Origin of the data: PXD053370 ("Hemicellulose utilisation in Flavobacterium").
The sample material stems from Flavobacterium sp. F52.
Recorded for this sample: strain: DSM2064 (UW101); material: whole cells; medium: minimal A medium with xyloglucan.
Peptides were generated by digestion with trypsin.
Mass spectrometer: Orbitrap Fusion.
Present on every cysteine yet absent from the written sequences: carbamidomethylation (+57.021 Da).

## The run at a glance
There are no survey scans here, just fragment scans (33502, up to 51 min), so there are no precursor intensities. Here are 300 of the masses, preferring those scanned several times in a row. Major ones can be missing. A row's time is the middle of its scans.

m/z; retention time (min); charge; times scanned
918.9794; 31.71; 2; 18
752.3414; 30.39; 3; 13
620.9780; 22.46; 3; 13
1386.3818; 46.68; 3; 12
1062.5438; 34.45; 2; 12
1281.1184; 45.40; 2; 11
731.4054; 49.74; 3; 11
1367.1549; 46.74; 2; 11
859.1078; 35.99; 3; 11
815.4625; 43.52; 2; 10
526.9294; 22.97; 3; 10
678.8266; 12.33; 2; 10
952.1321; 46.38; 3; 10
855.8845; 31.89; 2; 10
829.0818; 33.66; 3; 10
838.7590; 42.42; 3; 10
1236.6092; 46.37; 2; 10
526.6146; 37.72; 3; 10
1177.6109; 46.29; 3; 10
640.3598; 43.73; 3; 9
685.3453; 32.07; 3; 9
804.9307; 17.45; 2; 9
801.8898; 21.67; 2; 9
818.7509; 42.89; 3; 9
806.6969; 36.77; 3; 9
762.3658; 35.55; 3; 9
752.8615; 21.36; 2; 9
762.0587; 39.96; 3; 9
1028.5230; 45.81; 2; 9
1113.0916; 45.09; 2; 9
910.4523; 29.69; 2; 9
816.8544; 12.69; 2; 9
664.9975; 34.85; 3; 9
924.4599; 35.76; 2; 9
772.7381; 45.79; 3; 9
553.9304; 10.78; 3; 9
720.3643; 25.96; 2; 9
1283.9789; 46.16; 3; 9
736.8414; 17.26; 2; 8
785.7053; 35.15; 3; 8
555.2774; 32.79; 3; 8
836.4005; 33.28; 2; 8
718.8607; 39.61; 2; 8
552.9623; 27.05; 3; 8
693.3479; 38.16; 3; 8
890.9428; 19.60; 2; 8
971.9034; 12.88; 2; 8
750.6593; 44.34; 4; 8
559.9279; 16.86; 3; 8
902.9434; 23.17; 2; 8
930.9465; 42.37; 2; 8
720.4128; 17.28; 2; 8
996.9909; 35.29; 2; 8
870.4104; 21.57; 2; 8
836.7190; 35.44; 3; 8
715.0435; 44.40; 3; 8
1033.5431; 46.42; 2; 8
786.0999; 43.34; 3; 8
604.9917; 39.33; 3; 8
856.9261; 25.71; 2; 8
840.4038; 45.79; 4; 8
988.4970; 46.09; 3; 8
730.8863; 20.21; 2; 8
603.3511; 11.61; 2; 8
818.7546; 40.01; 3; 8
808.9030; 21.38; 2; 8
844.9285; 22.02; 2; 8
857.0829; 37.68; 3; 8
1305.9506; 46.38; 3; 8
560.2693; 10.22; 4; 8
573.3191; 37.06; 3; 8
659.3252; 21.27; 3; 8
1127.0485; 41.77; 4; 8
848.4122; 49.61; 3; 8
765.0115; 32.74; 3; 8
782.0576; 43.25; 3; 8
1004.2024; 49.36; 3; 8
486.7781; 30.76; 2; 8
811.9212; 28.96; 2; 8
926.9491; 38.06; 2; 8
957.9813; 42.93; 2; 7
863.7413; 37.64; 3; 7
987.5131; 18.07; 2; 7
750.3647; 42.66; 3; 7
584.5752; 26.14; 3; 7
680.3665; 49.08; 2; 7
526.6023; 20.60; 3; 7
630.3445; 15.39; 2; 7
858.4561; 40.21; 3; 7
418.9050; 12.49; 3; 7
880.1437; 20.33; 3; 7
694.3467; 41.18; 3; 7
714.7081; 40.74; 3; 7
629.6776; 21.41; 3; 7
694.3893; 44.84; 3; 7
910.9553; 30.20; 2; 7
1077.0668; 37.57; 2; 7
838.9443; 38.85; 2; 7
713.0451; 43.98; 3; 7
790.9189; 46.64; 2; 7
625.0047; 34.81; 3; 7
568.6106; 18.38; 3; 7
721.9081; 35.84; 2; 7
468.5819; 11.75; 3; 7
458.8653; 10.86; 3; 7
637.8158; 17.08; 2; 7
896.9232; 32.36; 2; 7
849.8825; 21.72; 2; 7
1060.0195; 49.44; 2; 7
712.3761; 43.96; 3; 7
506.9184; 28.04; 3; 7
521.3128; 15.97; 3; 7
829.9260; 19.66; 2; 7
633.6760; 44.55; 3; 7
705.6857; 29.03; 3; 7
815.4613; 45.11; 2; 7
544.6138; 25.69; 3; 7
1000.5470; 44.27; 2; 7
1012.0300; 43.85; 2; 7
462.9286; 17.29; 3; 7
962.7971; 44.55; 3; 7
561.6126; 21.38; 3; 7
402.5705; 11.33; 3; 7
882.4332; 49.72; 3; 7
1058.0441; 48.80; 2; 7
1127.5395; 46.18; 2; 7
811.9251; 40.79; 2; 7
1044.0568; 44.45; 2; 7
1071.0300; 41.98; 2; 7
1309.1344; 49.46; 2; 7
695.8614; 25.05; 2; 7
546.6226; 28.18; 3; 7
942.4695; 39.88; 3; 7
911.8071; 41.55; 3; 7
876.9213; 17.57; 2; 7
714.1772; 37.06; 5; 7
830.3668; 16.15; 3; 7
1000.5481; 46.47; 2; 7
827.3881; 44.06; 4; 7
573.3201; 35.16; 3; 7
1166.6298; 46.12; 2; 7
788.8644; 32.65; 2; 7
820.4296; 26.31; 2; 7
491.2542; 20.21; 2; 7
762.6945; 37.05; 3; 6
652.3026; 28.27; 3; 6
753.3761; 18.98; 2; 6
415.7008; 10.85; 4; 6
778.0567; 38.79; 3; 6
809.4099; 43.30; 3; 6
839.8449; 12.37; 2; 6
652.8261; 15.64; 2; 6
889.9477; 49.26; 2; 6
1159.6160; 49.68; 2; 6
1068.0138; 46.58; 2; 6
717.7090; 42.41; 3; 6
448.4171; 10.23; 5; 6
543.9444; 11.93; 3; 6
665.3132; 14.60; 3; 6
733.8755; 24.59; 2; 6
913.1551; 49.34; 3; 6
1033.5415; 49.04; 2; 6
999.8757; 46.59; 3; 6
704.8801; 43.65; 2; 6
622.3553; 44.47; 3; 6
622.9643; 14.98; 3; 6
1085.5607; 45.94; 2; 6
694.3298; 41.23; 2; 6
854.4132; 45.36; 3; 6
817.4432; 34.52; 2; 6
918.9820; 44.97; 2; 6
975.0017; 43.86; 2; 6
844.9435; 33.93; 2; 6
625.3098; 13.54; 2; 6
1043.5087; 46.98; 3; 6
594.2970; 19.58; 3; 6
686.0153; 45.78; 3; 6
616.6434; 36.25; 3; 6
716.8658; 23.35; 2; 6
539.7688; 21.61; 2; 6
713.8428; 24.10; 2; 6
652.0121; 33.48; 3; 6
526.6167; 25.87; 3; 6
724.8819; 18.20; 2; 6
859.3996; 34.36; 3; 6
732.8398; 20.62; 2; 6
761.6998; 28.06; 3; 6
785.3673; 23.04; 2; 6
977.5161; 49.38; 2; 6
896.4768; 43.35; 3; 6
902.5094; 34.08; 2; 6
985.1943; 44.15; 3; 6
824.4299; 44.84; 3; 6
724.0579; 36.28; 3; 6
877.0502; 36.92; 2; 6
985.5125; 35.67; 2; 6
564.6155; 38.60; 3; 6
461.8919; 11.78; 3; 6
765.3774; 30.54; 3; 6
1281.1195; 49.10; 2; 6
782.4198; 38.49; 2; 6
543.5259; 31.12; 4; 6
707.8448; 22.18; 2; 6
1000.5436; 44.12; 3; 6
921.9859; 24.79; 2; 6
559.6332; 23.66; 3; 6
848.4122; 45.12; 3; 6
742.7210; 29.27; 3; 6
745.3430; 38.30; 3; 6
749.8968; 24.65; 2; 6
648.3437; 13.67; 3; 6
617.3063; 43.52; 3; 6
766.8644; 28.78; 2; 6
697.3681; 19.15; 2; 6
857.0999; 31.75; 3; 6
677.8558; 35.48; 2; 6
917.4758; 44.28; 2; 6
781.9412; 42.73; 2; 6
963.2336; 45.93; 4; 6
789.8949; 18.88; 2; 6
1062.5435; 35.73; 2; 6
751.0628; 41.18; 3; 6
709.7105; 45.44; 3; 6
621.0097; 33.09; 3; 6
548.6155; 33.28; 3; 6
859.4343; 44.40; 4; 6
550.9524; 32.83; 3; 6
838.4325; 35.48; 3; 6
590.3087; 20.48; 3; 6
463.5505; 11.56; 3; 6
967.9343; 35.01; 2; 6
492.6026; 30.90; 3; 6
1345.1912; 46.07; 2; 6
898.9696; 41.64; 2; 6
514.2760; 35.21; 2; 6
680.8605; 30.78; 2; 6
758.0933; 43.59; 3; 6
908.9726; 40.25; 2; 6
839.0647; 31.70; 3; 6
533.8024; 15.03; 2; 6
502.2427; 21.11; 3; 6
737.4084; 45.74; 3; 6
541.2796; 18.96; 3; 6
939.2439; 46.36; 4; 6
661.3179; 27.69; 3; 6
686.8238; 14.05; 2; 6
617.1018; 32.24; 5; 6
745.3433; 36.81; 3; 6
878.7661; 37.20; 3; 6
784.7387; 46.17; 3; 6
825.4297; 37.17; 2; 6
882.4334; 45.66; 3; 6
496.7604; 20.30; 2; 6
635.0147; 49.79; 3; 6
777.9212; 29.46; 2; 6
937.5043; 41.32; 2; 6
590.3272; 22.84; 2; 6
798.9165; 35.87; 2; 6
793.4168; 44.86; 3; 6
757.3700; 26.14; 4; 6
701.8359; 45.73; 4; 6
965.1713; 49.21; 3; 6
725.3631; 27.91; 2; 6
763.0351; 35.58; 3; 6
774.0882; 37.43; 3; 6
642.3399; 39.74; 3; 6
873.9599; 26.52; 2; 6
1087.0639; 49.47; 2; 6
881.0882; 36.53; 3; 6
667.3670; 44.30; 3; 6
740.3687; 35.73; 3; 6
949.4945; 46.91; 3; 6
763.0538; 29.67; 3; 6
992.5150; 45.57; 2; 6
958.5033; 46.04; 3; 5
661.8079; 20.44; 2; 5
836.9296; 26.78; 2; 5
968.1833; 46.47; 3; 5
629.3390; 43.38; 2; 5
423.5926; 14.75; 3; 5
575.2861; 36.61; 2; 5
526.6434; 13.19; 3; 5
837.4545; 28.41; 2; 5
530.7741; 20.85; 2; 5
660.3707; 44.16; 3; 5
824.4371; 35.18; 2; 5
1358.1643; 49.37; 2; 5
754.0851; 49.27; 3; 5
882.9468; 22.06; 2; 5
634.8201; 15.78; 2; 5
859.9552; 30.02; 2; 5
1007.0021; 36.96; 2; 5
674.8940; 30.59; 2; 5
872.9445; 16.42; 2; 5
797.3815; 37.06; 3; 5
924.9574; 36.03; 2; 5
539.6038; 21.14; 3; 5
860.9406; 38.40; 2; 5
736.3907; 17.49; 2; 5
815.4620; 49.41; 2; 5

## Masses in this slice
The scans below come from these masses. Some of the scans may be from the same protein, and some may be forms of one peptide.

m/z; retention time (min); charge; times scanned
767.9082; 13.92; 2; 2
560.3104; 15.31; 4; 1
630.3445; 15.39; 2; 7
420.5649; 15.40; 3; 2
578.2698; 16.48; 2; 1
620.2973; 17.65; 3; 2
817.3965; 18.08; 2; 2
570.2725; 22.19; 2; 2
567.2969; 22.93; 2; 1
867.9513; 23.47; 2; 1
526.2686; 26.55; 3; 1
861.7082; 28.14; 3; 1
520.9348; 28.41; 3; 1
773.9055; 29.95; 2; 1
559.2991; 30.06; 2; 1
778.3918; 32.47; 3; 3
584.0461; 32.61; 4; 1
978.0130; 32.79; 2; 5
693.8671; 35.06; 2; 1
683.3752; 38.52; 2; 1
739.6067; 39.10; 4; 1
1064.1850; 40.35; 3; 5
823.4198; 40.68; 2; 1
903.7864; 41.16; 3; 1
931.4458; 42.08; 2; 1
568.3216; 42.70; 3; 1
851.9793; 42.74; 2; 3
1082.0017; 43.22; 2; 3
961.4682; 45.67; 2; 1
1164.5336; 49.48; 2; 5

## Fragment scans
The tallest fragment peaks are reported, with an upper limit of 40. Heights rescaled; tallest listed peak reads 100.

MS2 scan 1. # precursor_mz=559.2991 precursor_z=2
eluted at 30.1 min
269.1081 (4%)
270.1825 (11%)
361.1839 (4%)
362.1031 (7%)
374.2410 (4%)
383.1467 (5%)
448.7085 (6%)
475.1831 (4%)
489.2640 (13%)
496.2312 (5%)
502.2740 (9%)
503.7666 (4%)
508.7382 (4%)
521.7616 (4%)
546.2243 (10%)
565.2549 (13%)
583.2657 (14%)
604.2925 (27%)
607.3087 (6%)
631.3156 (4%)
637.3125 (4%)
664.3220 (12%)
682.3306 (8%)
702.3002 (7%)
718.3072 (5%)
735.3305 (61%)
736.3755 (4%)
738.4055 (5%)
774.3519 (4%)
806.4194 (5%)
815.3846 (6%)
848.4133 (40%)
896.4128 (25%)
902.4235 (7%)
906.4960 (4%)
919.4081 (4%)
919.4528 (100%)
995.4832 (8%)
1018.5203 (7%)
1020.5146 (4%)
Identified fragments:
y3 374.2410
y4 489.2640
y5 604.2925
y6 735.3305
y7 848.4133
y8 919.4528
y9 1018.5203
b3 270.1825
y6-NH3 718.3072
y8-NH3 902.4235
internal MDD 362.1031
internal LMDD 475.1831
Matches: {"VVALMDDLNK": "99%"}

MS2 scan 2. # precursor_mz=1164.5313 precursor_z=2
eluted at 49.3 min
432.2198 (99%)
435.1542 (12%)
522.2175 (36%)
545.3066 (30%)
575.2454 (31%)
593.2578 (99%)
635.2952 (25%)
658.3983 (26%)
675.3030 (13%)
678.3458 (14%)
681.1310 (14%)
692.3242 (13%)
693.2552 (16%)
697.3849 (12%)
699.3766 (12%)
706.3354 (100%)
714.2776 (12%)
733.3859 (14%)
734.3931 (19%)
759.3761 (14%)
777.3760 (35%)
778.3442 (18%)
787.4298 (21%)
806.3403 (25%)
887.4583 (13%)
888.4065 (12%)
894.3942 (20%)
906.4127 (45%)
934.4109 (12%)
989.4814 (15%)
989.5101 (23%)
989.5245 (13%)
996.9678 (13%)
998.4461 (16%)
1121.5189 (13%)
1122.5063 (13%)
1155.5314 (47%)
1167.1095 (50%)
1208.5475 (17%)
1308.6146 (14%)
Identified fragments:
y3 432.2198
y4 545.3066
y5 658.3983
y6 787.4298
y8 989.4814
y11 1308.6146
y18++ 996.9678
b5 522.2175
b6 593.2578
b7 706.3354
b8 777.3760
b9 906.4127
b11 1121.5189
b12 1208.5475
b6-H2O 575.2454
b8-H2O 759.3761
b9-H2O 888.4065
a7 678.3458
prec-H2O++ 1155.5314
Matches: {"ATYDAAIAENTSMSDELIQER": "99%"}

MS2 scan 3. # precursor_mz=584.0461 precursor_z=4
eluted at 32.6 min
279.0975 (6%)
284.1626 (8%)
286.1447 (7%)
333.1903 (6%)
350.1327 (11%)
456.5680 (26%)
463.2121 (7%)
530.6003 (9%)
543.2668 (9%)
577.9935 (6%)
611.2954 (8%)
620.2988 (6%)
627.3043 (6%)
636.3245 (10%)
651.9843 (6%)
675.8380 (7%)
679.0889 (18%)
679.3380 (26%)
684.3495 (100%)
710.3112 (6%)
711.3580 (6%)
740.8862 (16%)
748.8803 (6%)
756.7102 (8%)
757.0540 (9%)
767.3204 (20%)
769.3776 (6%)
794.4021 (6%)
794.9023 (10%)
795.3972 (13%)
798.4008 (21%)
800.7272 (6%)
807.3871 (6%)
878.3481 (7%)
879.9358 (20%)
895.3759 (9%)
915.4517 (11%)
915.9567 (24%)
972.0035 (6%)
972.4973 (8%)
Identified fragments:
y8++ 543.2668
y11++ 684.3495
y11+++ 456.5680
y12++ 740.8862
y13++ 798.4008
y14++ 879.9358
y15++ 915.4517
y16++ 972.0035
y10-NH3++ 627.3043
y11-NH3++ 675.8380
b3-H2O 286.1447
internal YD 279.0975
internal GKF 333.1903
internal AYD 350.1327
y15++ iso1 915.9567
y16++ iso1 972.4973
Matches: {"TTTSLAYDIPGKFEETRFEK": "90%"}

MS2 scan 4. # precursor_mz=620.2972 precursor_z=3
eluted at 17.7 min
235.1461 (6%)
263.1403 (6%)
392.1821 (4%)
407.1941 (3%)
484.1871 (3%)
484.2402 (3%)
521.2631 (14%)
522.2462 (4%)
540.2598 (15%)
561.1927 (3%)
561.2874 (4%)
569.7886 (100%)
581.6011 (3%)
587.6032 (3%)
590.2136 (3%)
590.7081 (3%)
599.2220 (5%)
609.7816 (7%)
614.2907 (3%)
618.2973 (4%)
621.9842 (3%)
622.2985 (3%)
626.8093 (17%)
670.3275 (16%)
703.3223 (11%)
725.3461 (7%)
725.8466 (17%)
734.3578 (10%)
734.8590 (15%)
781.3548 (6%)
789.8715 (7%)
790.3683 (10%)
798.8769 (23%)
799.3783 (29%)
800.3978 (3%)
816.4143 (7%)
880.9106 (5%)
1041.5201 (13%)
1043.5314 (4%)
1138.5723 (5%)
Identified fragments:
y4 540.2598
y5 703.3223
y6 816.4143
y8 1041.5201
y8++ 521.2631
y9 1138.5723
y9++ 569.7886
y10++ 626.8093
y11++ 670.3275
y12++ 734.3578
y13++ 798.8769
b2 263.1403
b3 392.1821
y6-NH3 799.3783
y10-NH3++ 618.2973
y12-H2O++ 725.3461
y12-NH3++ 725.8466
y13-H2O++ 789.8715
y13-NH3++ 790.3683
a2 235.1461
prec-H2O+++ 614.2907
y12++ iso1 734.8590
Matches: {"VYEQSNPPQLYHNNR": "99%"}

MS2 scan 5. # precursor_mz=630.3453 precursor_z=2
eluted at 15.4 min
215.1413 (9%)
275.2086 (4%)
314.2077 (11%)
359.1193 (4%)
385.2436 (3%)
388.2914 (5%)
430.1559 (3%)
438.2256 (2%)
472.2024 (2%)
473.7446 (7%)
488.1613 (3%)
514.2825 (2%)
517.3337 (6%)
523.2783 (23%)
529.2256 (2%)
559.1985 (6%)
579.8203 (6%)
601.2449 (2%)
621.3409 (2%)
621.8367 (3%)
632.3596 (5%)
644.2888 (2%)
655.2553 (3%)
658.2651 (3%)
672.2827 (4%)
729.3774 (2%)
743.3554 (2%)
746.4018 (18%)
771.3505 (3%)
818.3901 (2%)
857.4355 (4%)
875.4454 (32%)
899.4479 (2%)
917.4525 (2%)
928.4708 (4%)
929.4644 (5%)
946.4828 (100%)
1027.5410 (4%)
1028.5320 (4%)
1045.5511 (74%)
Identified fragments:
y2 275.2086
y3 388.2914
y4 517.3337
y5 632.3596
y6 746.4018
y7 875.4454
y7++ 438.2256
y8 946.4828
y8++ 473.7446
y9 1045.5511
y9++ 523.2783
y10++ 579.8203
b2 215.1413
b3 314.2077
b4 385.2436
b5 514.2825
b7 743.3554
y6-NH3 729.3774
y7-H2O 857.4355
y8-H2O 928.4708
y8-NH3 929.4644
y9-H2O 1027.5410
y9-NH3 1028.5320
prec-H2O++ 621.3409
prec-NH3++ 621.8367
internal END 359.1193
internal AEND 430.1559
internal NDEL 472.2024
internal ENDE 488.1613
Matches: {"TLVAENDELKK": "99%"}

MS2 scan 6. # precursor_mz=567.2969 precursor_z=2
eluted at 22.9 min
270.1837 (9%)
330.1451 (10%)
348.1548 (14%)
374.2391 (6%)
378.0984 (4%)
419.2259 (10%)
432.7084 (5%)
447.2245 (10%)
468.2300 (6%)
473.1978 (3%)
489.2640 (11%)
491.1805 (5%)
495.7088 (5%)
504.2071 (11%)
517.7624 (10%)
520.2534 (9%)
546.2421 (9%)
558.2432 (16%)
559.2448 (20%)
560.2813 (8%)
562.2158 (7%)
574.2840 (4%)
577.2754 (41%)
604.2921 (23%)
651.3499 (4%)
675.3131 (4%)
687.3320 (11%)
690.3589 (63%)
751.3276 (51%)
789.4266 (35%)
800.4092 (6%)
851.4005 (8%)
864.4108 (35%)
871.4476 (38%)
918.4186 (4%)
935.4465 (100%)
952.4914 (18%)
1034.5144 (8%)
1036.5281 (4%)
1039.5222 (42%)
Compared with scan 1, this peptide measures about 16.00 Da heavier. The peaks in common include that scan's b3, y3, y4 and y5. Moved by the same mass: that scan's y6 to 751.3276, y7 to 864.4108, y8 to 935.4465, y9 to 1034.5144.
Identified fragments:
y3 374.2391
y4 489.2640
y5 604.2921
y6 751.3276
y7 864.4108
y7++ 432.7084
y8 935.4465
y8++ 468.2300
y9 1034.5144
y9++ 517.7624
b3 270.1837
y6-CH4SO 687.3320
y7-CH4SO 800.4092
y8-CH4SO 871.4476
y8-NH3 918.4186
internal M(ox)DD 378.0984
internal LM(ox)DD 491.1805
Matches: {"VVALM(ox)DDLNK": "99%"}

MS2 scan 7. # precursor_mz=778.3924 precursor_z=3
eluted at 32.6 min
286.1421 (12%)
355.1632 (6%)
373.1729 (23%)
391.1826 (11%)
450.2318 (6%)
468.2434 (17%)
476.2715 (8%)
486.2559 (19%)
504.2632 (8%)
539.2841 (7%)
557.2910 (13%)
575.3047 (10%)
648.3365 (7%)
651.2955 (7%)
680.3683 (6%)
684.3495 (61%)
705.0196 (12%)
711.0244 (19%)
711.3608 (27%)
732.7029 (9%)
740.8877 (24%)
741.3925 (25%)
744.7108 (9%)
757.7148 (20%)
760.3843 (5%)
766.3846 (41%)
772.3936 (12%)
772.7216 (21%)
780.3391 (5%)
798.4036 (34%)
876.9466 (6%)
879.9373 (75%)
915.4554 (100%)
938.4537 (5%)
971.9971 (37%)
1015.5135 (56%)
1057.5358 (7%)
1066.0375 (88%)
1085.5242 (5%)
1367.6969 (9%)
Same neutral mass as scan 3, at another charge and at about the same time. The peaks in common include that scan's y11++, y12++, y13++, y14++, y15++ and y16++.
Identified fragments:
y5 680.3683
y7 938.4537
y8 1085.5242
y11 1367.6969
y11++ 684.3495
y12++ 740.8877
y13++ 798.4036
y14++ 879.9373
y15++ 915.4554
y16++ 971.9971
y17++ 1015.5135
y18++ 1066.0375
y18+++ 711.0244
y19+++ 744.7108
b4 391.1826
b5 504.2632
b6 575.3047
y18-NH3++ 1057.5358
b3-H2O 286.1421
b4-H2O 373.1729
b5-H2O 486.2559
b6-H2O 557.2910
a5 476.2715
prec-H2O+++ 772.3936
prec-NH3+++ 772.7216
y18+++ iso1 711.3608
y12++ iso1 741.3925
Matches: {"TTTSLAYDIPGKFEETRFEK": "99%"}

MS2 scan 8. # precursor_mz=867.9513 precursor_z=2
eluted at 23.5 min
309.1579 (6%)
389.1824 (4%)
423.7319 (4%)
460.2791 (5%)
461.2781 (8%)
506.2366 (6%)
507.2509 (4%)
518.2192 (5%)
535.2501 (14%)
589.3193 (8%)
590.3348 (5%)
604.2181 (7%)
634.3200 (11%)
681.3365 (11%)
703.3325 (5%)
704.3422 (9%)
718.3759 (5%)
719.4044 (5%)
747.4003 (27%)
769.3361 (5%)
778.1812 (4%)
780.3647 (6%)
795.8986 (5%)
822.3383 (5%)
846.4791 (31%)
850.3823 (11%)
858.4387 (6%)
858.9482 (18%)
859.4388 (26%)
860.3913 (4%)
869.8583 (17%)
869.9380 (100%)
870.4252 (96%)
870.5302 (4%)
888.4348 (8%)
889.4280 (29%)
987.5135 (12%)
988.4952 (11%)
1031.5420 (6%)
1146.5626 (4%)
Identified fragments:
y4 460.2791
y5 589.3193
y6 704.3422
y8 889.4280
y9 988.4952
b4 535.2501
b5 634.3200
b6 747.4003
b7 846.4791
b7++ 423.7319
b9 1031.5420
b10 1146.5626
b3-NH3 389.1824
b4-NH3 518.2192
a6 719.4044
prec-H2O++ 858.9482
prec-NH3++ 859.4388
Matches: {"KYNEVLVGQN(deam)EELAK": "98%"}

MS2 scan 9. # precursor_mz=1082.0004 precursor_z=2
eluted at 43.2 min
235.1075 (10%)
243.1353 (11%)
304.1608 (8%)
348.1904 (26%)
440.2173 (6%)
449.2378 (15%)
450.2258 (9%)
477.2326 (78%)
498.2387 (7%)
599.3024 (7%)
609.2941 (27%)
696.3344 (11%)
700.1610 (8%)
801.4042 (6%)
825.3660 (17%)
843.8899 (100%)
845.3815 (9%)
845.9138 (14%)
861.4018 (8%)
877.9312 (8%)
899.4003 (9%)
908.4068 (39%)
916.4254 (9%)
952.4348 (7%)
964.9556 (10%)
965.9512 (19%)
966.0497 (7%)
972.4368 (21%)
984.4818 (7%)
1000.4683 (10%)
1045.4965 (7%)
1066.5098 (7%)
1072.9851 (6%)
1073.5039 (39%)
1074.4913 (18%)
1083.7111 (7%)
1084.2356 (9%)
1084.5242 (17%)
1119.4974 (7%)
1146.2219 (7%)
Identified fragments:
y2 304.1608
y5 609.2941
y6 696.3344
y7 825.3660
y8 972.4368
y9 1119.4974
y14++ 843.8899
y15++ 908.4068
y16++ 964.9556
y17++ 1000.4683
b2 235.1075
b3 348.1904
b4 477.2326
b7 801.4042
b8 916.4254
b8-NH3 899.4003
a4 449.2378
prec-H2O++ 1072.9851
prec-NH3++ 1073.5039
Matches: {"YAIEPNLDQFFESGTFER": "99%"}

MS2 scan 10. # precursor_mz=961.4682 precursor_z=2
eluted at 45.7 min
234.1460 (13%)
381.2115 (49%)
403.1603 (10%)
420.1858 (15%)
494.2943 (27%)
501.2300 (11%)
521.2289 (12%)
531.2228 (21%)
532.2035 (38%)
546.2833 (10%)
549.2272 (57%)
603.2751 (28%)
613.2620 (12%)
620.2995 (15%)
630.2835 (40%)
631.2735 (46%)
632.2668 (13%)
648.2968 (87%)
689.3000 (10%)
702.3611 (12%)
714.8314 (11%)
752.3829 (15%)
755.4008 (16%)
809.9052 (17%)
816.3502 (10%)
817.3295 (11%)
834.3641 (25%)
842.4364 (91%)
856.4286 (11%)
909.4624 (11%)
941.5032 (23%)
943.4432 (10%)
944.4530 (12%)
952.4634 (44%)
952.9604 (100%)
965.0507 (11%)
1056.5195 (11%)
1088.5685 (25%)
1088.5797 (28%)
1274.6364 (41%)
Identified fragments:
y2 234.1460
y3 381.2115
y4 494.2943
y6 755.4008
y7 842.4364
y8 941.5032
y9 1088.5797
y11 1274.6364
b4 420.1858
b5 549.2272
b6 648.2968
b8 834.3641
b4-NH3 403.1603
b5-H2O 531.2228
b5-NH3 532.2035
b6-H2O 630.2835
b6-NH3 631.2735
b8-H2O 816.3502
b8-NH3 817.3295
a5 521.2289
a6 620.2995
prec-H2O++ 952.4634
prec-NH3++ 952.9604
Matches: {"FGTNEVGEFVSNFIFSK": "99%"}

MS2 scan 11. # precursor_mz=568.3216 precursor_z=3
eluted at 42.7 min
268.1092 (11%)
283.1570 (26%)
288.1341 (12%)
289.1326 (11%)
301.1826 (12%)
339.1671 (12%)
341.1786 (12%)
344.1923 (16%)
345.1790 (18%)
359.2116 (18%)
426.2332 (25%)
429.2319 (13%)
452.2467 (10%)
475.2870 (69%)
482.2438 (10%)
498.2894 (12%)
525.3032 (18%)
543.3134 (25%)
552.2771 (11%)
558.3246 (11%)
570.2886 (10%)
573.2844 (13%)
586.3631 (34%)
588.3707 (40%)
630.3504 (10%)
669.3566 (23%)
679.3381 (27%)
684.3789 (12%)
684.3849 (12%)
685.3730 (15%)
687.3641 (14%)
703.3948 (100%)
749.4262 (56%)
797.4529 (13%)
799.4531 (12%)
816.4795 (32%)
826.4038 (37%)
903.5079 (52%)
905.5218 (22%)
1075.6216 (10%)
Identified fragments:
y4 475.2870
y5 588.3707
y6 703.3948
y7 816.4795
y8 903.5079
b6 543.3134
b7 630.3504
b8 687.3641
y3-H2O 344.1923
y3-NH3 345.1790
y7-NH3 799.4531
b5-H2O 426.2332
b6-H2O 525.3032
b8-H2O 669.3566
internal LSLD 429.2319
Matches: {"TIASAVSGLSLDILQSK": "99%"}

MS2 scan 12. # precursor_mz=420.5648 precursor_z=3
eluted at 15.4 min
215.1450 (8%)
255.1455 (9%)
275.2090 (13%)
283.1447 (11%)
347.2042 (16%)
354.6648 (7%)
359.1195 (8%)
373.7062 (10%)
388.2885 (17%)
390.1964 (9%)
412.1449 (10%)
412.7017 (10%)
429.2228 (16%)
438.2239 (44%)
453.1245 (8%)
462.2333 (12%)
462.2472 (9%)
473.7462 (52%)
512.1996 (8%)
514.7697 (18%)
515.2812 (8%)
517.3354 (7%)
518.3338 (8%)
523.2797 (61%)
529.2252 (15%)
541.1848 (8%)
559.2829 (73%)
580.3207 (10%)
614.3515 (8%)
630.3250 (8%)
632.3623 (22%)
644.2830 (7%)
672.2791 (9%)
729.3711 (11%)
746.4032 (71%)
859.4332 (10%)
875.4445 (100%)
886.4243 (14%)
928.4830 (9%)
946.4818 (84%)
Same neutral mass as scan 5, in a different charge state and at about the same time. The peaks in common include scan 5's y4, y5, y6, y7, y7++, y8, y8++ and y9++.
Identified fragments:
y2 275.2090
y3 388.2885
y4 517.3354
y5 632.3623
y6 746.4032
y6++ 373.7062
y7 875.4445
y7++ 438.2239
y8 946.4818
y8++ 473.7462
y9++ 523.2797
y5-H2O 614.3515
y6-NH3 729.3711
y7-H2O++ 429.2228
y8-H2O 928.4830
y9-NH3++ 514.7697
internal END 359.1195
Matches: {"TLVAENDELKK": "99%"}

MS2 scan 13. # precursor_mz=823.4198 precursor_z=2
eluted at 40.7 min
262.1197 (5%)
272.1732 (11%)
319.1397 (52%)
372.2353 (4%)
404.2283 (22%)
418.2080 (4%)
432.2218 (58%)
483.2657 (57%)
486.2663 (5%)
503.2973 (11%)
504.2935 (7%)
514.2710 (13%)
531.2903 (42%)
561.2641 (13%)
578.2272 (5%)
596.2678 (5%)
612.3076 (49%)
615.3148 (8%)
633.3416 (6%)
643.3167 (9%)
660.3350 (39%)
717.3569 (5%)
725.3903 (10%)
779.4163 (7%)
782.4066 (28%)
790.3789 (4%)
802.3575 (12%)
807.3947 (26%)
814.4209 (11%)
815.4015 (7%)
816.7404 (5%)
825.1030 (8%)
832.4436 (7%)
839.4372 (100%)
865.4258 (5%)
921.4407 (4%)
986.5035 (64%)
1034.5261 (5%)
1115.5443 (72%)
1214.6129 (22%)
Identified fragments:
y2 272.1732
y4 483.2657
y5 612.3076
y6 725.3903
y7 782.4066
y8 839.4372
y9 986.5035
y10 1115.5443
y11 1214.6129
b3 319.1397
b4 432.2218
b5 531.2903
b6 660.3350
b7 807.3947
b9 921.4407
b10 1034.5261
b7-NH3 790.3789
a4 404.2283
a5 503.2973
prec-H2O++ 814.4209
internal FN 262.1197
Matches: {"GFNIVEFGGIEPNPR": "99%"}

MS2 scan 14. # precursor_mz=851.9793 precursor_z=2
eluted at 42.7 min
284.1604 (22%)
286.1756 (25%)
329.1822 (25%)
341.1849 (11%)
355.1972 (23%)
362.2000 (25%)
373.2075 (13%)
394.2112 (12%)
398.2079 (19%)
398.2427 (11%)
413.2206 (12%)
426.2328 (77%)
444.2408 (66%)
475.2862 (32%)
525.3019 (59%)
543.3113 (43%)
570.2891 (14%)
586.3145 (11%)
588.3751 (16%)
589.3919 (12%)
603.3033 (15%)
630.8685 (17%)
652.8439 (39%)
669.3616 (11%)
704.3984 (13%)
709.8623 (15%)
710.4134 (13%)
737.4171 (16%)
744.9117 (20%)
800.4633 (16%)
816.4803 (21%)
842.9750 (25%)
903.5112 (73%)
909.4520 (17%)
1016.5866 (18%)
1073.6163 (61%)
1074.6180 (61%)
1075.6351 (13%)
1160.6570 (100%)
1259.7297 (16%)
Same neutral mass as scan 11, at another charge and at about the same time. The peaks in common include scan 11's b6, y4, y5, y7 and y8.
Identified fragments:
y3 362.2000
y4 475.2862
y5 588.3751
y7 816.4803
y8 903.5112
y9 1016.5866
y10 1073.6163
y11 1160.6570
y12 1259.7297
y15++ 744.9117
b3 286.1756
b4 373.2075
b5 444.2408
b6 543.3113
b9 800.4633
b4-H2O 355.1972
b5-H2O 426.2328
b6-H2O 525.3019
b8-H2O 669.3616
prec-H2O++ 842.9750
internal LQS 329.1822
y10 iso1 1074.6180
Matches: {"TIASAVSGLSLDILQSK": "99%"}

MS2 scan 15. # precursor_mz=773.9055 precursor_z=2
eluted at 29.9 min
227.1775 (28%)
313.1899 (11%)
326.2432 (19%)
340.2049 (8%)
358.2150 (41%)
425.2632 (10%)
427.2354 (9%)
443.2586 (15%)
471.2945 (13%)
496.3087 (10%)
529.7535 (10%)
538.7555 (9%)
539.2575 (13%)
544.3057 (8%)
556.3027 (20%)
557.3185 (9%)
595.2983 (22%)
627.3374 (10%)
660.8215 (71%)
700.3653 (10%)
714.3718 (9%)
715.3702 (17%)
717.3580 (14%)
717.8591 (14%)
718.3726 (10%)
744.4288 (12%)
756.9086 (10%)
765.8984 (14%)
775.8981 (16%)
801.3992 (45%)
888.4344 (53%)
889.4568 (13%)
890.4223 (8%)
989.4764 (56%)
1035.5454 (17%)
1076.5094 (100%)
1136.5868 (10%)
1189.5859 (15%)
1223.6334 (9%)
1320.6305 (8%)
Identified fragments:
y3 425.2632
y4 556.3027
y5 627.3374
y6 714.3718
y7 801.3992
y8 888.4344
y9 989.4764
y10 1076.5094
y10++ 538.7555
y11 1189.5859
y11++ 595.2983
y12 1320.6305
y12++ 660.8215
y13++ 717.3580
b2 227.1775
b3 358.2150
b4 471.2945
y10-H2O++ 529.7535
b3-H2O 340.2049
y13++ iso1 717.8591
Matches: {"IIMLSTSSSAMHIR": "99%"}

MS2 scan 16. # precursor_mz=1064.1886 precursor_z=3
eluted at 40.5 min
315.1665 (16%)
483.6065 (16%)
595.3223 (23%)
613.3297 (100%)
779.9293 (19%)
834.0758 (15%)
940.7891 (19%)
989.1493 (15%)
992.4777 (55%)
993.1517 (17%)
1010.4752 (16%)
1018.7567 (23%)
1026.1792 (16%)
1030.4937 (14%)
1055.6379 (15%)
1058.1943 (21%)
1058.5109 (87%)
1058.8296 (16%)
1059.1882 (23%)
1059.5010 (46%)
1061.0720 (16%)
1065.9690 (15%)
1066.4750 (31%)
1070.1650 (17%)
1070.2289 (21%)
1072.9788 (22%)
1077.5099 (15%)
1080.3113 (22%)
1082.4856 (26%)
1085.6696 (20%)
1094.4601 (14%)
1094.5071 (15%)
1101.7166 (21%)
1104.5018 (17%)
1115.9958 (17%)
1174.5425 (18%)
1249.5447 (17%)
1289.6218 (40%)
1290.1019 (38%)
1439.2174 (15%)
Identified fragments:
y23++ 1289.6218
b3 315.1665
b6 613.3297
b6-H2O 595.3223
prec-H2O+++ 1058.1943
prec-NH3+++ 1058.5109
Matches: {"NTVGQIPAEGGIIHGLPNELYDNSSEFYR": "60%"}

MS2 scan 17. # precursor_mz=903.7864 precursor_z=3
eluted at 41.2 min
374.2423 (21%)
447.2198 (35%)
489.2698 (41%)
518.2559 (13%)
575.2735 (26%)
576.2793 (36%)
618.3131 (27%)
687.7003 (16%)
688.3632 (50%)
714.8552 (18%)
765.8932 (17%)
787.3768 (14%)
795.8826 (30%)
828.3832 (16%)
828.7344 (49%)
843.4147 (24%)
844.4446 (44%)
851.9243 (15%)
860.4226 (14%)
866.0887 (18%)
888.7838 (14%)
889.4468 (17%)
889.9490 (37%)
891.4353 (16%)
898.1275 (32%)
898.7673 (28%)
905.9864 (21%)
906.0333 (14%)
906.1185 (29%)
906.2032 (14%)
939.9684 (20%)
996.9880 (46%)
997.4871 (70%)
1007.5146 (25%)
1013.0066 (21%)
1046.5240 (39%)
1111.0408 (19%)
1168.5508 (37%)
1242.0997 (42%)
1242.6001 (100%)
Identified fragments:
y5 447.2198
y6 518.2559
y7 575.2735
y8 688.3632
y10 844.4446
y11 1007.5146
y15++ 714.8552
y18++ 889.4468
y19++ 939.9684
y20++ 996.9880
y21++ 1046.5240
y22++ 1111.0408
y23++ 1168.5508
y24++ 1242.0997
y25+++ 866.0887
b3 374.2423
b4 489.2698
b5 618.3131
b15++ 851.9243
b15-NH3++ 843.4147
y20++ iso1 997.4871
y24++ iso1 1242.6001
Matches: {"ILFDEVNTTFTHGNIYGVIGAN(deam)GAGK": "90%"}

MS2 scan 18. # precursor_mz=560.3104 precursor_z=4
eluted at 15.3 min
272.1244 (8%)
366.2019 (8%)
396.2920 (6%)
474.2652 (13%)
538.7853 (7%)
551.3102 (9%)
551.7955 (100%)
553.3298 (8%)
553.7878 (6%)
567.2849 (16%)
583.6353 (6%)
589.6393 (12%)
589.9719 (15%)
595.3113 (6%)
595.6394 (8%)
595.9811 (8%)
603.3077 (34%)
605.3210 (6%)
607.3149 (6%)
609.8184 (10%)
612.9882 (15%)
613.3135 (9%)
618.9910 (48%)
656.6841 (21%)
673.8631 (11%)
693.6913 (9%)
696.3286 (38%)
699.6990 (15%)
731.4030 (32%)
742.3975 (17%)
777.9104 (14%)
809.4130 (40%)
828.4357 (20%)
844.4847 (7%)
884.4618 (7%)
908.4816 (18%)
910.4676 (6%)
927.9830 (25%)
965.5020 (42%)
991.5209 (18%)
Identified fragments: no assignments
Matches: unidentified

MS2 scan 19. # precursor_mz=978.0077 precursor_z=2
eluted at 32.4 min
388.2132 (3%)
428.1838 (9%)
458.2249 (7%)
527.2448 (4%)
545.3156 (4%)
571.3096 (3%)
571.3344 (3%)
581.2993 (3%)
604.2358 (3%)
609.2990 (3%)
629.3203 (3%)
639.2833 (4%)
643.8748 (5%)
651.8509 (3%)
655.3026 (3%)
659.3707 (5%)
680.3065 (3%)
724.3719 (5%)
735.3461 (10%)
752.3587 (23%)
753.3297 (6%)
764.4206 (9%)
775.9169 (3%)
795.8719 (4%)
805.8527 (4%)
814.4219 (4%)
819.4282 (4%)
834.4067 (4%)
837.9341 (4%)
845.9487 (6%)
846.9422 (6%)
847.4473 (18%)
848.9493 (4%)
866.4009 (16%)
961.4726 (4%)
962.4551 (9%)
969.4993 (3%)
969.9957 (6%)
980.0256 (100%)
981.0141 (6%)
Identified fragments:
y6 659.3707
y14++ 764.4206
y15++ 845.9487
b3 428.1838
b4 527.2448
b5 655.3026
prec-NH3++ 969.4993
prec-NH3++ iso1 969.9957
Matches: {"TYYVQVIDAKN(deam)NVLGEK": "45%"}

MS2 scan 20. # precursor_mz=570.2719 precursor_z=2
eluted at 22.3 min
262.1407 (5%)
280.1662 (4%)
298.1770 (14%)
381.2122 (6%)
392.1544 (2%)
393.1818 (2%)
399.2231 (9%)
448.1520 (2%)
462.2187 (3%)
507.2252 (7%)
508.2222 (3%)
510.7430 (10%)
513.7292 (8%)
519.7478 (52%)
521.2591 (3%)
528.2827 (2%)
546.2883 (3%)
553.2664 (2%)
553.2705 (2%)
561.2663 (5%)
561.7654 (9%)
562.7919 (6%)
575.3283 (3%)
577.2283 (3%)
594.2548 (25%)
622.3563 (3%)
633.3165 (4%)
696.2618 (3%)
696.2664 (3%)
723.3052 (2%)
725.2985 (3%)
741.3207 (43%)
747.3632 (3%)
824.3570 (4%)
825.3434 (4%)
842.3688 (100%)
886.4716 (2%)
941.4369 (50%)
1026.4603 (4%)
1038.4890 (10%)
Identified fragments:
y2 262.1407
y3 393.1818
y4 507.2252
y5 594.2548
y6 741.3207
y7 842.3688
y8 941.4369
y9 1038.4890
y9++ 519.7478
b3 298.1770
b4 399.2231
b5 546.2883
b6 633.3165
b7 747.3632
y5-NH3 577.2283
y6-H2O 723.3052
y7-H2O 824.3570
y7-NH3 825.3434
y8-H2O++ 462.2187
y9-H2O++ 510.7430
b3-H2O 280.1662
b4-H2O 381.2122
b5-H2O 528.2827
prec-H2O++ 561.2663
prec-NH3++ 561.7654
Matches: {"TPVTFSNMDK": "99%"}

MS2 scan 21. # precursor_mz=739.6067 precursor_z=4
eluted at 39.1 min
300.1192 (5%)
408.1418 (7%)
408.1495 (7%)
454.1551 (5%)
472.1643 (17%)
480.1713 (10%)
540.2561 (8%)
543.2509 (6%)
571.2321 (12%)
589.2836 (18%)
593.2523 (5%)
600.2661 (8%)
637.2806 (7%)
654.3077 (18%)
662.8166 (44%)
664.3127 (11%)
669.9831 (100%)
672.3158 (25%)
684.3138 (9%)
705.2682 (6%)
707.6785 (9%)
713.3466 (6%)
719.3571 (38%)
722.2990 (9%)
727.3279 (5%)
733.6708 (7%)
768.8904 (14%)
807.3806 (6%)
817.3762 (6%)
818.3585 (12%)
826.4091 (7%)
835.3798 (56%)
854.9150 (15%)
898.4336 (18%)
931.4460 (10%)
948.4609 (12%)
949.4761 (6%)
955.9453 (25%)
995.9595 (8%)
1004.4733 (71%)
Identified fragments:
y5 600.2661
y6 713.3466
y10++ 589.2836
y11++ 662.8166
y12++ 719.3571
y13++ 768.8904
y14++ 826.4091
y15++ 854.9150
y16++ 898.4336
y17++ 955.9453
y18++ 1004.4733
y18+++ 669.9831
y19+++ 707.6785
b6 672.3158
b7 835.3798
b8 948.4609
y18-NH3++ 995.9595
b6-H2O 654.3077
b7-H2O 817.3762
b7-NH3 818.3585
a7 807.3806
internal PDS 300.1192
internal PDSGD 472.1643
internal NSDY 480.1713
internal PDSGDV 571.2321
Matches: {"ELINSDYIPDSGDVIFVNNHLCAHGR": "99%"}

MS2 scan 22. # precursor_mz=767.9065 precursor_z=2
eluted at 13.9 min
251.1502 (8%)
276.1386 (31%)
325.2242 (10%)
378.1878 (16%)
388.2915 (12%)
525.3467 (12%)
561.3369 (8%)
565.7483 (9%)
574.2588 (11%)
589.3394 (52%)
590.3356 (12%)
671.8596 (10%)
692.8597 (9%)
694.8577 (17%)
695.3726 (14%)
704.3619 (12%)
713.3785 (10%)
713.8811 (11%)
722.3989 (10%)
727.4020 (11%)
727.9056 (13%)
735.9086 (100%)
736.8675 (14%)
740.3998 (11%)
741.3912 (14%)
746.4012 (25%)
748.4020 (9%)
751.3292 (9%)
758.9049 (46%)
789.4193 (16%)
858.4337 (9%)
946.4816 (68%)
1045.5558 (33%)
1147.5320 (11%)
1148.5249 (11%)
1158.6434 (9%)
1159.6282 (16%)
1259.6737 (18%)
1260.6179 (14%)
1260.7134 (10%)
Relative to scan 5, the neutral mass is about 275.12 Da heavier. Shared peaks include scan 5's y3, y6, y8 and y9. Shifted by that mass: scan 5's b3 to 589.3394 (b5 here), b5 to 789.4193 (b7 here).
Identified fragments:
y3 388.2915
y6 746.4012
y8 946.4816
y9 1045.5558
y10 1158.6434
y11 1259.6737
b2 276.1386
b5 589.3394
b7 789.4193
b10 1147.5320
b11 1260.6179
b12++ 694.8577
y7-NH3 858.4337
b10-NH3++ 565.7483
prec-CH4SO++ 735.9086
prec-H2O++ 758.9049
Matches: {"M(ox)KTLVAENDELKK": "99%"}

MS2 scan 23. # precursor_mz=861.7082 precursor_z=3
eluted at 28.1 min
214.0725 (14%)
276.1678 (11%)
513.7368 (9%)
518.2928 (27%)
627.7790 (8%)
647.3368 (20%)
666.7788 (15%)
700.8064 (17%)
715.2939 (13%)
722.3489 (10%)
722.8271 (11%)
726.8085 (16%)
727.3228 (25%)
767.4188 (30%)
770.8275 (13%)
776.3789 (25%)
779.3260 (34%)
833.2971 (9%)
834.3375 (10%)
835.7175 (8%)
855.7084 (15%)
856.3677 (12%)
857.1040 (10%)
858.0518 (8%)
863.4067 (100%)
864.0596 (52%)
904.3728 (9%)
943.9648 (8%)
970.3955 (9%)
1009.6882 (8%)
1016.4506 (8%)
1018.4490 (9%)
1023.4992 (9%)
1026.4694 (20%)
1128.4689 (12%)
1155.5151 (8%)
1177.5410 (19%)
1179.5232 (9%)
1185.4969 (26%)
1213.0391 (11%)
Identified fragments:
y2 276.1678
y4 518.2928
y5 647.3368
y6 776.3789
y7 863.4067
y8 1026.4694
y8++ 513.7368
y9 1155.5151
b14++ 779.3260
b16++ 904.3728
b7-H2O 727.3228
prec-H2O+++ 855.7084
Matches: {"TLNEEGTHASDLCEYSEEEITR": "90%"}

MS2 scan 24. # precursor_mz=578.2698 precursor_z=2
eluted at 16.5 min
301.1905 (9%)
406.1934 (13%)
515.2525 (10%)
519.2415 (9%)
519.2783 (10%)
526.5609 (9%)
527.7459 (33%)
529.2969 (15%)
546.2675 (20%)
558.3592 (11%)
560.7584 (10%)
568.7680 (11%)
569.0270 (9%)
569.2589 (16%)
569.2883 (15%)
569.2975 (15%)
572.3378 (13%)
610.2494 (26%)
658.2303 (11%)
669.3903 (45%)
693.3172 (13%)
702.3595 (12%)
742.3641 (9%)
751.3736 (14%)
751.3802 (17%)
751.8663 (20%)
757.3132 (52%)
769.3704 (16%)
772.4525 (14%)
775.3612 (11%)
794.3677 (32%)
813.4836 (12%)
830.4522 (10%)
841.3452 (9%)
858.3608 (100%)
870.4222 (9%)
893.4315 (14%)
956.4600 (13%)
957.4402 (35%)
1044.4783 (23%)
Against scan 20, this peptide measures about 16.00 Da heavier. Shifted by that mass, divided by the ion's charge: that scan's y5 to 610.2494, y6 to 757.3132, y7 to 858.3608, y8 to 957.4402, y9++ to 527.7459.
Identified fragments:
y5 610.2494
y6 757.3132
y7 858.3608
y8 957.4402
y9++ 527.7459
y6-CH4SO 693.3172
y7-CH4SO 794.3677
y7-NH3 841.3452
y8-CH4SO 893.4315
y9-NH3++ 519.2415
prec-CH4SO++ 546.2675
prec-H2O++ 569.2589
Matches: {"TPVTFSNM(ox)DK": "99%"}

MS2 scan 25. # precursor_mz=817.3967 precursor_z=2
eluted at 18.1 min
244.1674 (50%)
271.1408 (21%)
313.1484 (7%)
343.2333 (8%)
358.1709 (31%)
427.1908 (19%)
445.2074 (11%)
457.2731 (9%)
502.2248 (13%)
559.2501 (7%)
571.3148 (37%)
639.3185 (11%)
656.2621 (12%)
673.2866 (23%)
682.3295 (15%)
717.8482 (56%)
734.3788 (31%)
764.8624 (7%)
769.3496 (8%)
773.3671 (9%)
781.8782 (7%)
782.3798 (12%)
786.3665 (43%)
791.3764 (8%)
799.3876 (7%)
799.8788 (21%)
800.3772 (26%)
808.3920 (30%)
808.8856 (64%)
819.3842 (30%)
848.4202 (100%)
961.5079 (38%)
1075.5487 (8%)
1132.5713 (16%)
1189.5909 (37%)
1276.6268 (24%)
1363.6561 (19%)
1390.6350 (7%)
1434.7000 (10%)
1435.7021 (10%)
Identified fragments:
y2 244.1674
y3 343.2333
y4 457.2731
y5 571.3148
y6 734.3788
y7 848.4202
y8 961.5079
y9 1075.5487
y10 1132.5713
y11 1189.5909
y12 1276.6268
y13 1363.6561
y13++ 682.3295
y14 1434.7000
y14++ 717.8482
y15++ 781.8782
b3 271.1408
b4 358.1709
b5 445.2074
b6 502.2248
b7 559.2501
b8 673.2866
b9 786.3665
b14 1390.6350
y15-NH3++ 773.3671
b5-H2O 427.1908
b8-NH3 656.2621
b9-NH3 769.3496
prec-H2O++ 808.3920
prec-NH3++ 808.8856
y15++ iso1 782.3798
y14 iso1 1435.7021
Matches: {"AQASSGGNINYNNVPK": "99%"}

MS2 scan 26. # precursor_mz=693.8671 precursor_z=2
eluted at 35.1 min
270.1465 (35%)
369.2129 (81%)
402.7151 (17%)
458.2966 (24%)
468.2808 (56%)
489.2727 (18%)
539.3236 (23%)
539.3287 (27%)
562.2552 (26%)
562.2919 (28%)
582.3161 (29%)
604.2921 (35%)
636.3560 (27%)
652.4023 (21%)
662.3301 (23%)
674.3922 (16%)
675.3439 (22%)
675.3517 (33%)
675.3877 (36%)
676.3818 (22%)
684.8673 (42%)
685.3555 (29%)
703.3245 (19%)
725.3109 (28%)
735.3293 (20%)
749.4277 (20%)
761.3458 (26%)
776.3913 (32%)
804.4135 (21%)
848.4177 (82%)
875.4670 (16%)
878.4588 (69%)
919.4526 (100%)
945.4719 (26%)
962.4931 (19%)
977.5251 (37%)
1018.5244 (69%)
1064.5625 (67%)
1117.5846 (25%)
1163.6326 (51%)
Identified fragments:
y4 489.2727
y5 604.2921
y6 735.3293
y7 848.4177
y8 919.4526
y9 1018.5244
y10 1117.5846
b2 270.1465
b3 369.2129
b4 468.2808
b5 539.3236
b6 652.4023
prec-H2O++ 684.8673
prec-NH3++ 685.3555
Matches: {"(+26)-DKVVALMDDLNK": "30%"}

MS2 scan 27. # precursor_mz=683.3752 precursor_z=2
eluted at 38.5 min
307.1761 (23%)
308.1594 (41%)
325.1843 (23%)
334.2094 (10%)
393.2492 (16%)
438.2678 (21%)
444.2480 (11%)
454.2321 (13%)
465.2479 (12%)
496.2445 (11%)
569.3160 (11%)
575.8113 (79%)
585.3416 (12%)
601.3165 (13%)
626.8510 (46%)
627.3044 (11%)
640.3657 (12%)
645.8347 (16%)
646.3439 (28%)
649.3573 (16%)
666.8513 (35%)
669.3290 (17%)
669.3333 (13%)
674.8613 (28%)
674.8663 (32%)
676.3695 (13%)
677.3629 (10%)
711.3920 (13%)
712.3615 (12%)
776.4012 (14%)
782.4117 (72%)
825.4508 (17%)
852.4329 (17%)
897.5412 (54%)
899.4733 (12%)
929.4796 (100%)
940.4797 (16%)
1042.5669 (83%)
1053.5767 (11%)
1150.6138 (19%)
Identified fragments:
y3 393.2492
y6 712.3615
y7 825.4508
y8 940.4797
y10 1150.6138
y10++ 575.8113
b11-H2O++ 601.3165
prec-NH3++ 674.8613
Matches: {"SKPLDLTSMFVK": "99%"}
Further peaks fit a co-eluting peptide: NPILFIDEIHR [z=2] - b3 325.1843, b4 438.2678, b5 585.3416, y5 669.3290, y6 782.4117, y7 929.4796, y8 1042.5669

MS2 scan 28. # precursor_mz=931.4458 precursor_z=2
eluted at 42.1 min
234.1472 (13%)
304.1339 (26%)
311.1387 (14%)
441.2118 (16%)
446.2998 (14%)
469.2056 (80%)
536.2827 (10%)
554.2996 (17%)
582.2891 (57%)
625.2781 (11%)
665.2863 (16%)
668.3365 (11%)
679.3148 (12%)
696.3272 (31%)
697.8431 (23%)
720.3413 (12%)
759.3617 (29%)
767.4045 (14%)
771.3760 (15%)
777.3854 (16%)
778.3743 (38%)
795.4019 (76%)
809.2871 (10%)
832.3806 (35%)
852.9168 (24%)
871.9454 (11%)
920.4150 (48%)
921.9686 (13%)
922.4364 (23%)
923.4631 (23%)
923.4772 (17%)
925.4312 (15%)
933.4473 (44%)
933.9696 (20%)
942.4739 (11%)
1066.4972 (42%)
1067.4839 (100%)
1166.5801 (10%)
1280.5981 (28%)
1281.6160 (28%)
Identified fragments:
y2 234.1472
y4 446.2998
y8 920.4150
y9 1067.4839
y10 1166.5801
y11 1280.5981
b4 469.2056
b5 582.2891
b6 696.3272
b7 795.4019
b8 942.4739
b3-H2O 304.1339
b6-NH3 679.3148
b7-H2O 777.3854
b7-NH3 778.3743
b8-NH3 925.4312
a4 441.2118
a5 554.2996
a6 668.3365
a7 767.4045
prec-H2O++ 922.4364
internal YF 311.1387
Matches: {"GTYFINVFDN(deam)DELVSK": "80%"}

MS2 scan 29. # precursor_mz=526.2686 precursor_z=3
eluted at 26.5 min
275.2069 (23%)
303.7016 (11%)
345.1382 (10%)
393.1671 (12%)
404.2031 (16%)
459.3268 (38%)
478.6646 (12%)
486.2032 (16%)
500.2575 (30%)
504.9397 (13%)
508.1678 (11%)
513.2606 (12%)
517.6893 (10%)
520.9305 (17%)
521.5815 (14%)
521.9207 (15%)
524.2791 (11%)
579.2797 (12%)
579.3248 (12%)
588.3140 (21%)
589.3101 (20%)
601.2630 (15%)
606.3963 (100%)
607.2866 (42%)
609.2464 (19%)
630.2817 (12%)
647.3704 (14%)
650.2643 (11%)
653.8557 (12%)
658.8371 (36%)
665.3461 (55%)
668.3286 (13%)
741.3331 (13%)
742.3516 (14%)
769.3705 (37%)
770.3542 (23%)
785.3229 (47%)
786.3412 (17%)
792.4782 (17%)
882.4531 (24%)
Identified fragments:
y2 275.2069
y4 459.3268
y5 606.3963
y5++ 303.7016
y6 792.4782
y11++ 658.8371
b7 785.3229
b7++ 393.1671
b8++ 486.2032
y9-H2O++ 524.2791
Matches: {"M(ox)LHNASDWFAIKK": "90%"}

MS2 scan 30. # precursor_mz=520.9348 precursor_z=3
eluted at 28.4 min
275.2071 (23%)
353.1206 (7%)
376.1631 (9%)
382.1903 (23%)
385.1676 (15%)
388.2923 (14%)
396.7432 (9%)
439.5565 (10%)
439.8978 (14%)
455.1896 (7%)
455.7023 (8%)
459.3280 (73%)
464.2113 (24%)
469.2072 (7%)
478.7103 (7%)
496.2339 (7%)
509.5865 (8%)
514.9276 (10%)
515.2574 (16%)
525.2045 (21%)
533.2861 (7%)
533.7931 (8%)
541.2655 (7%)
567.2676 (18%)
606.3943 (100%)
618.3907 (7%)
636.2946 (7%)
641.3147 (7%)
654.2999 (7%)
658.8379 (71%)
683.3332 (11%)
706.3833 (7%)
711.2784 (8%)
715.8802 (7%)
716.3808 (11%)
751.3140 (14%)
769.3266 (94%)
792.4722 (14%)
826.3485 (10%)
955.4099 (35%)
Against scan 29, this peptide measures about 16.00 Da lighter. The peaks in common include scan 29's y2, y4, y5, y6 and y11++. Moved by the same mass, divided by the ion's charge: that scan's b7 to 769.3266, b7++ to 385.1676.
Identified fragments:
y2 275.2071
y3 388.2923
y4 459.3280
y5 606.3943
y6 792.4722
y6++ 396.7432
y9++ 533.2861
y11++ 658.8379
b3 382.1903
b4 496.2339
b5 567.2676
b6 654.2999
b7 769.3266
b7++ 385.1676
b8 955.4099
y12-H2O++ 706.3833
b6-H2O 636.2946
b7-H2O 751.3140
b7-H2O++ 376.1631
b8-H2O++ 469.2072
prec-H2O+++ 514.9276
prec-NH3+++ 515.2574
Matches: {"MLHNASDWFAIKK": "99%"}

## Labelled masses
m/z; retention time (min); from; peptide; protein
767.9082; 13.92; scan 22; M(ox)KTLVAENDELKK; Chromosome segregation protein SMC (A0AAC9D1Y3)
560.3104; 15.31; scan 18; unknown; -
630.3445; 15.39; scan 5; TLVAENDELKK; Chromosome segregation protein SMC (A0AAC9D1Y3)
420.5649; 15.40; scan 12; TLVAENDELKK; Chromosome segregation protein SMC (A0AAC9D1Y3)
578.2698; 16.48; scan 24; TPVTFSNM(ox)DK; -
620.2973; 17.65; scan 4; VYEQSNPPQLYHNNR; Multidrug efflux pump (A0ABY0LNZ1)
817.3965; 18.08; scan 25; AQASSGGNINYNNVPK; -
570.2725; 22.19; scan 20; TPVTFSNMDK; -
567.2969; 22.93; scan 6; VVALM(ox)DDLNK; Chromosome segregation protein SMC (A0AAC9D1Y3)
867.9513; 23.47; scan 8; KYNEVLVGQN(deam)EELAK; Chromosome segregation protein SMC (A0AAC9D1Y3)
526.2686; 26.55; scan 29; M(ox)LHNASDWFAIKK; -
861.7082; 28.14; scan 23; TLNEEGTHASDLCEYSEEEITR; leuB
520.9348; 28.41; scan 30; MLHNASDWFAIKK; -
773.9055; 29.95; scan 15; IIMLSTSSSAMHIR; -
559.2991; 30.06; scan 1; VVALMDDLNK; Chromosome segregation protein SMC (A0AAC9D1Y3)
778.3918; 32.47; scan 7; TTTSLAYDIPGKFEETRFEK; -
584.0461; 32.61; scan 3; TTTSLAYDIPGKFEETRFEK; -
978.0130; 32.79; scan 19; TYYVQVIDAKN(deam)NVLGEK (only a guess); Chromosome segregation protein SMC (A0AAC9D1Y3), if the peptide is right
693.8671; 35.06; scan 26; (+26)-DKVVALMDDLNK (only a guess); Chromosome segregation protein SMC (A0AAC9D1Y3), if the peptide is right
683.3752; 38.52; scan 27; SKPLDLTSMFVK; Multidrug efflux pump (A0ABY0LNZ1)
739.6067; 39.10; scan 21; ELINSDYIPDSGDVIFVNNHLCAHGR; -
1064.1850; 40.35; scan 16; NTVGQIPAEGGIIHGLPNELYDNSSEFYR (uncertain); -
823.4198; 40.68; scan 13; GFNIVEFGGIEPNPR; -
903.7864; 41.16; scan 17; ILFDEVNTTFTHGNIYGVIGAN(deam)GAGK; -
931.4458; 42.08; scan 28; GTYFINVFDN(deam)DELVSK (uncertain); a variant or close relative of Chromosome segregation protein SMC (A0AAC9D1Y3), if the peptide is right
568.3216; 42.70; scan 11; TIASAVSGLSLDILQSK; -
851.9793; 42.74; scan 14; TIASAVSGLSLDILQSK; -
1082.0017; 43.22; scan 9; YAIEPNLDQFFESGTFER; -
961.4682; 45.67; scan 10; FGTNEVGEFVSNFIFSK; leuB
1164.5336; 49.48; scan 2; ATYDAAIAENTSMSDELIQER; Chromosome segregation protein SMC (A0AAC9D1Y3)

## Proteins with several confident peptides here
- Scans 1, 2, 5, 6, 8, 12 and 22: 5 peptides of Chromosome segregation protein SMC (BB050_03019, A0AAC9D1Y3, Flavobacterium anhuiense). These scans cover residues 62-82, 85-94, 113-125 and 146-160 of its 292 residues. Scans 19, 26 and 28 may belong here too.
- Scans 4 and 27: 2 peptides of Multidrug efflux pump (SAMN02927916_2109, A0ABY0LNZ1, Flavobacterium anhuiense). These scans cover residues 762-773 and 788-802 of its 1032 residues.
- Scans 10 and 23: 2 peptides of 3-isopropylmalate dehydrogenase (leuB, A0ABY0LNG3, Flavobacterium anhuiense). These scans cover residues 147-168 and 337-353 of its 372 residues.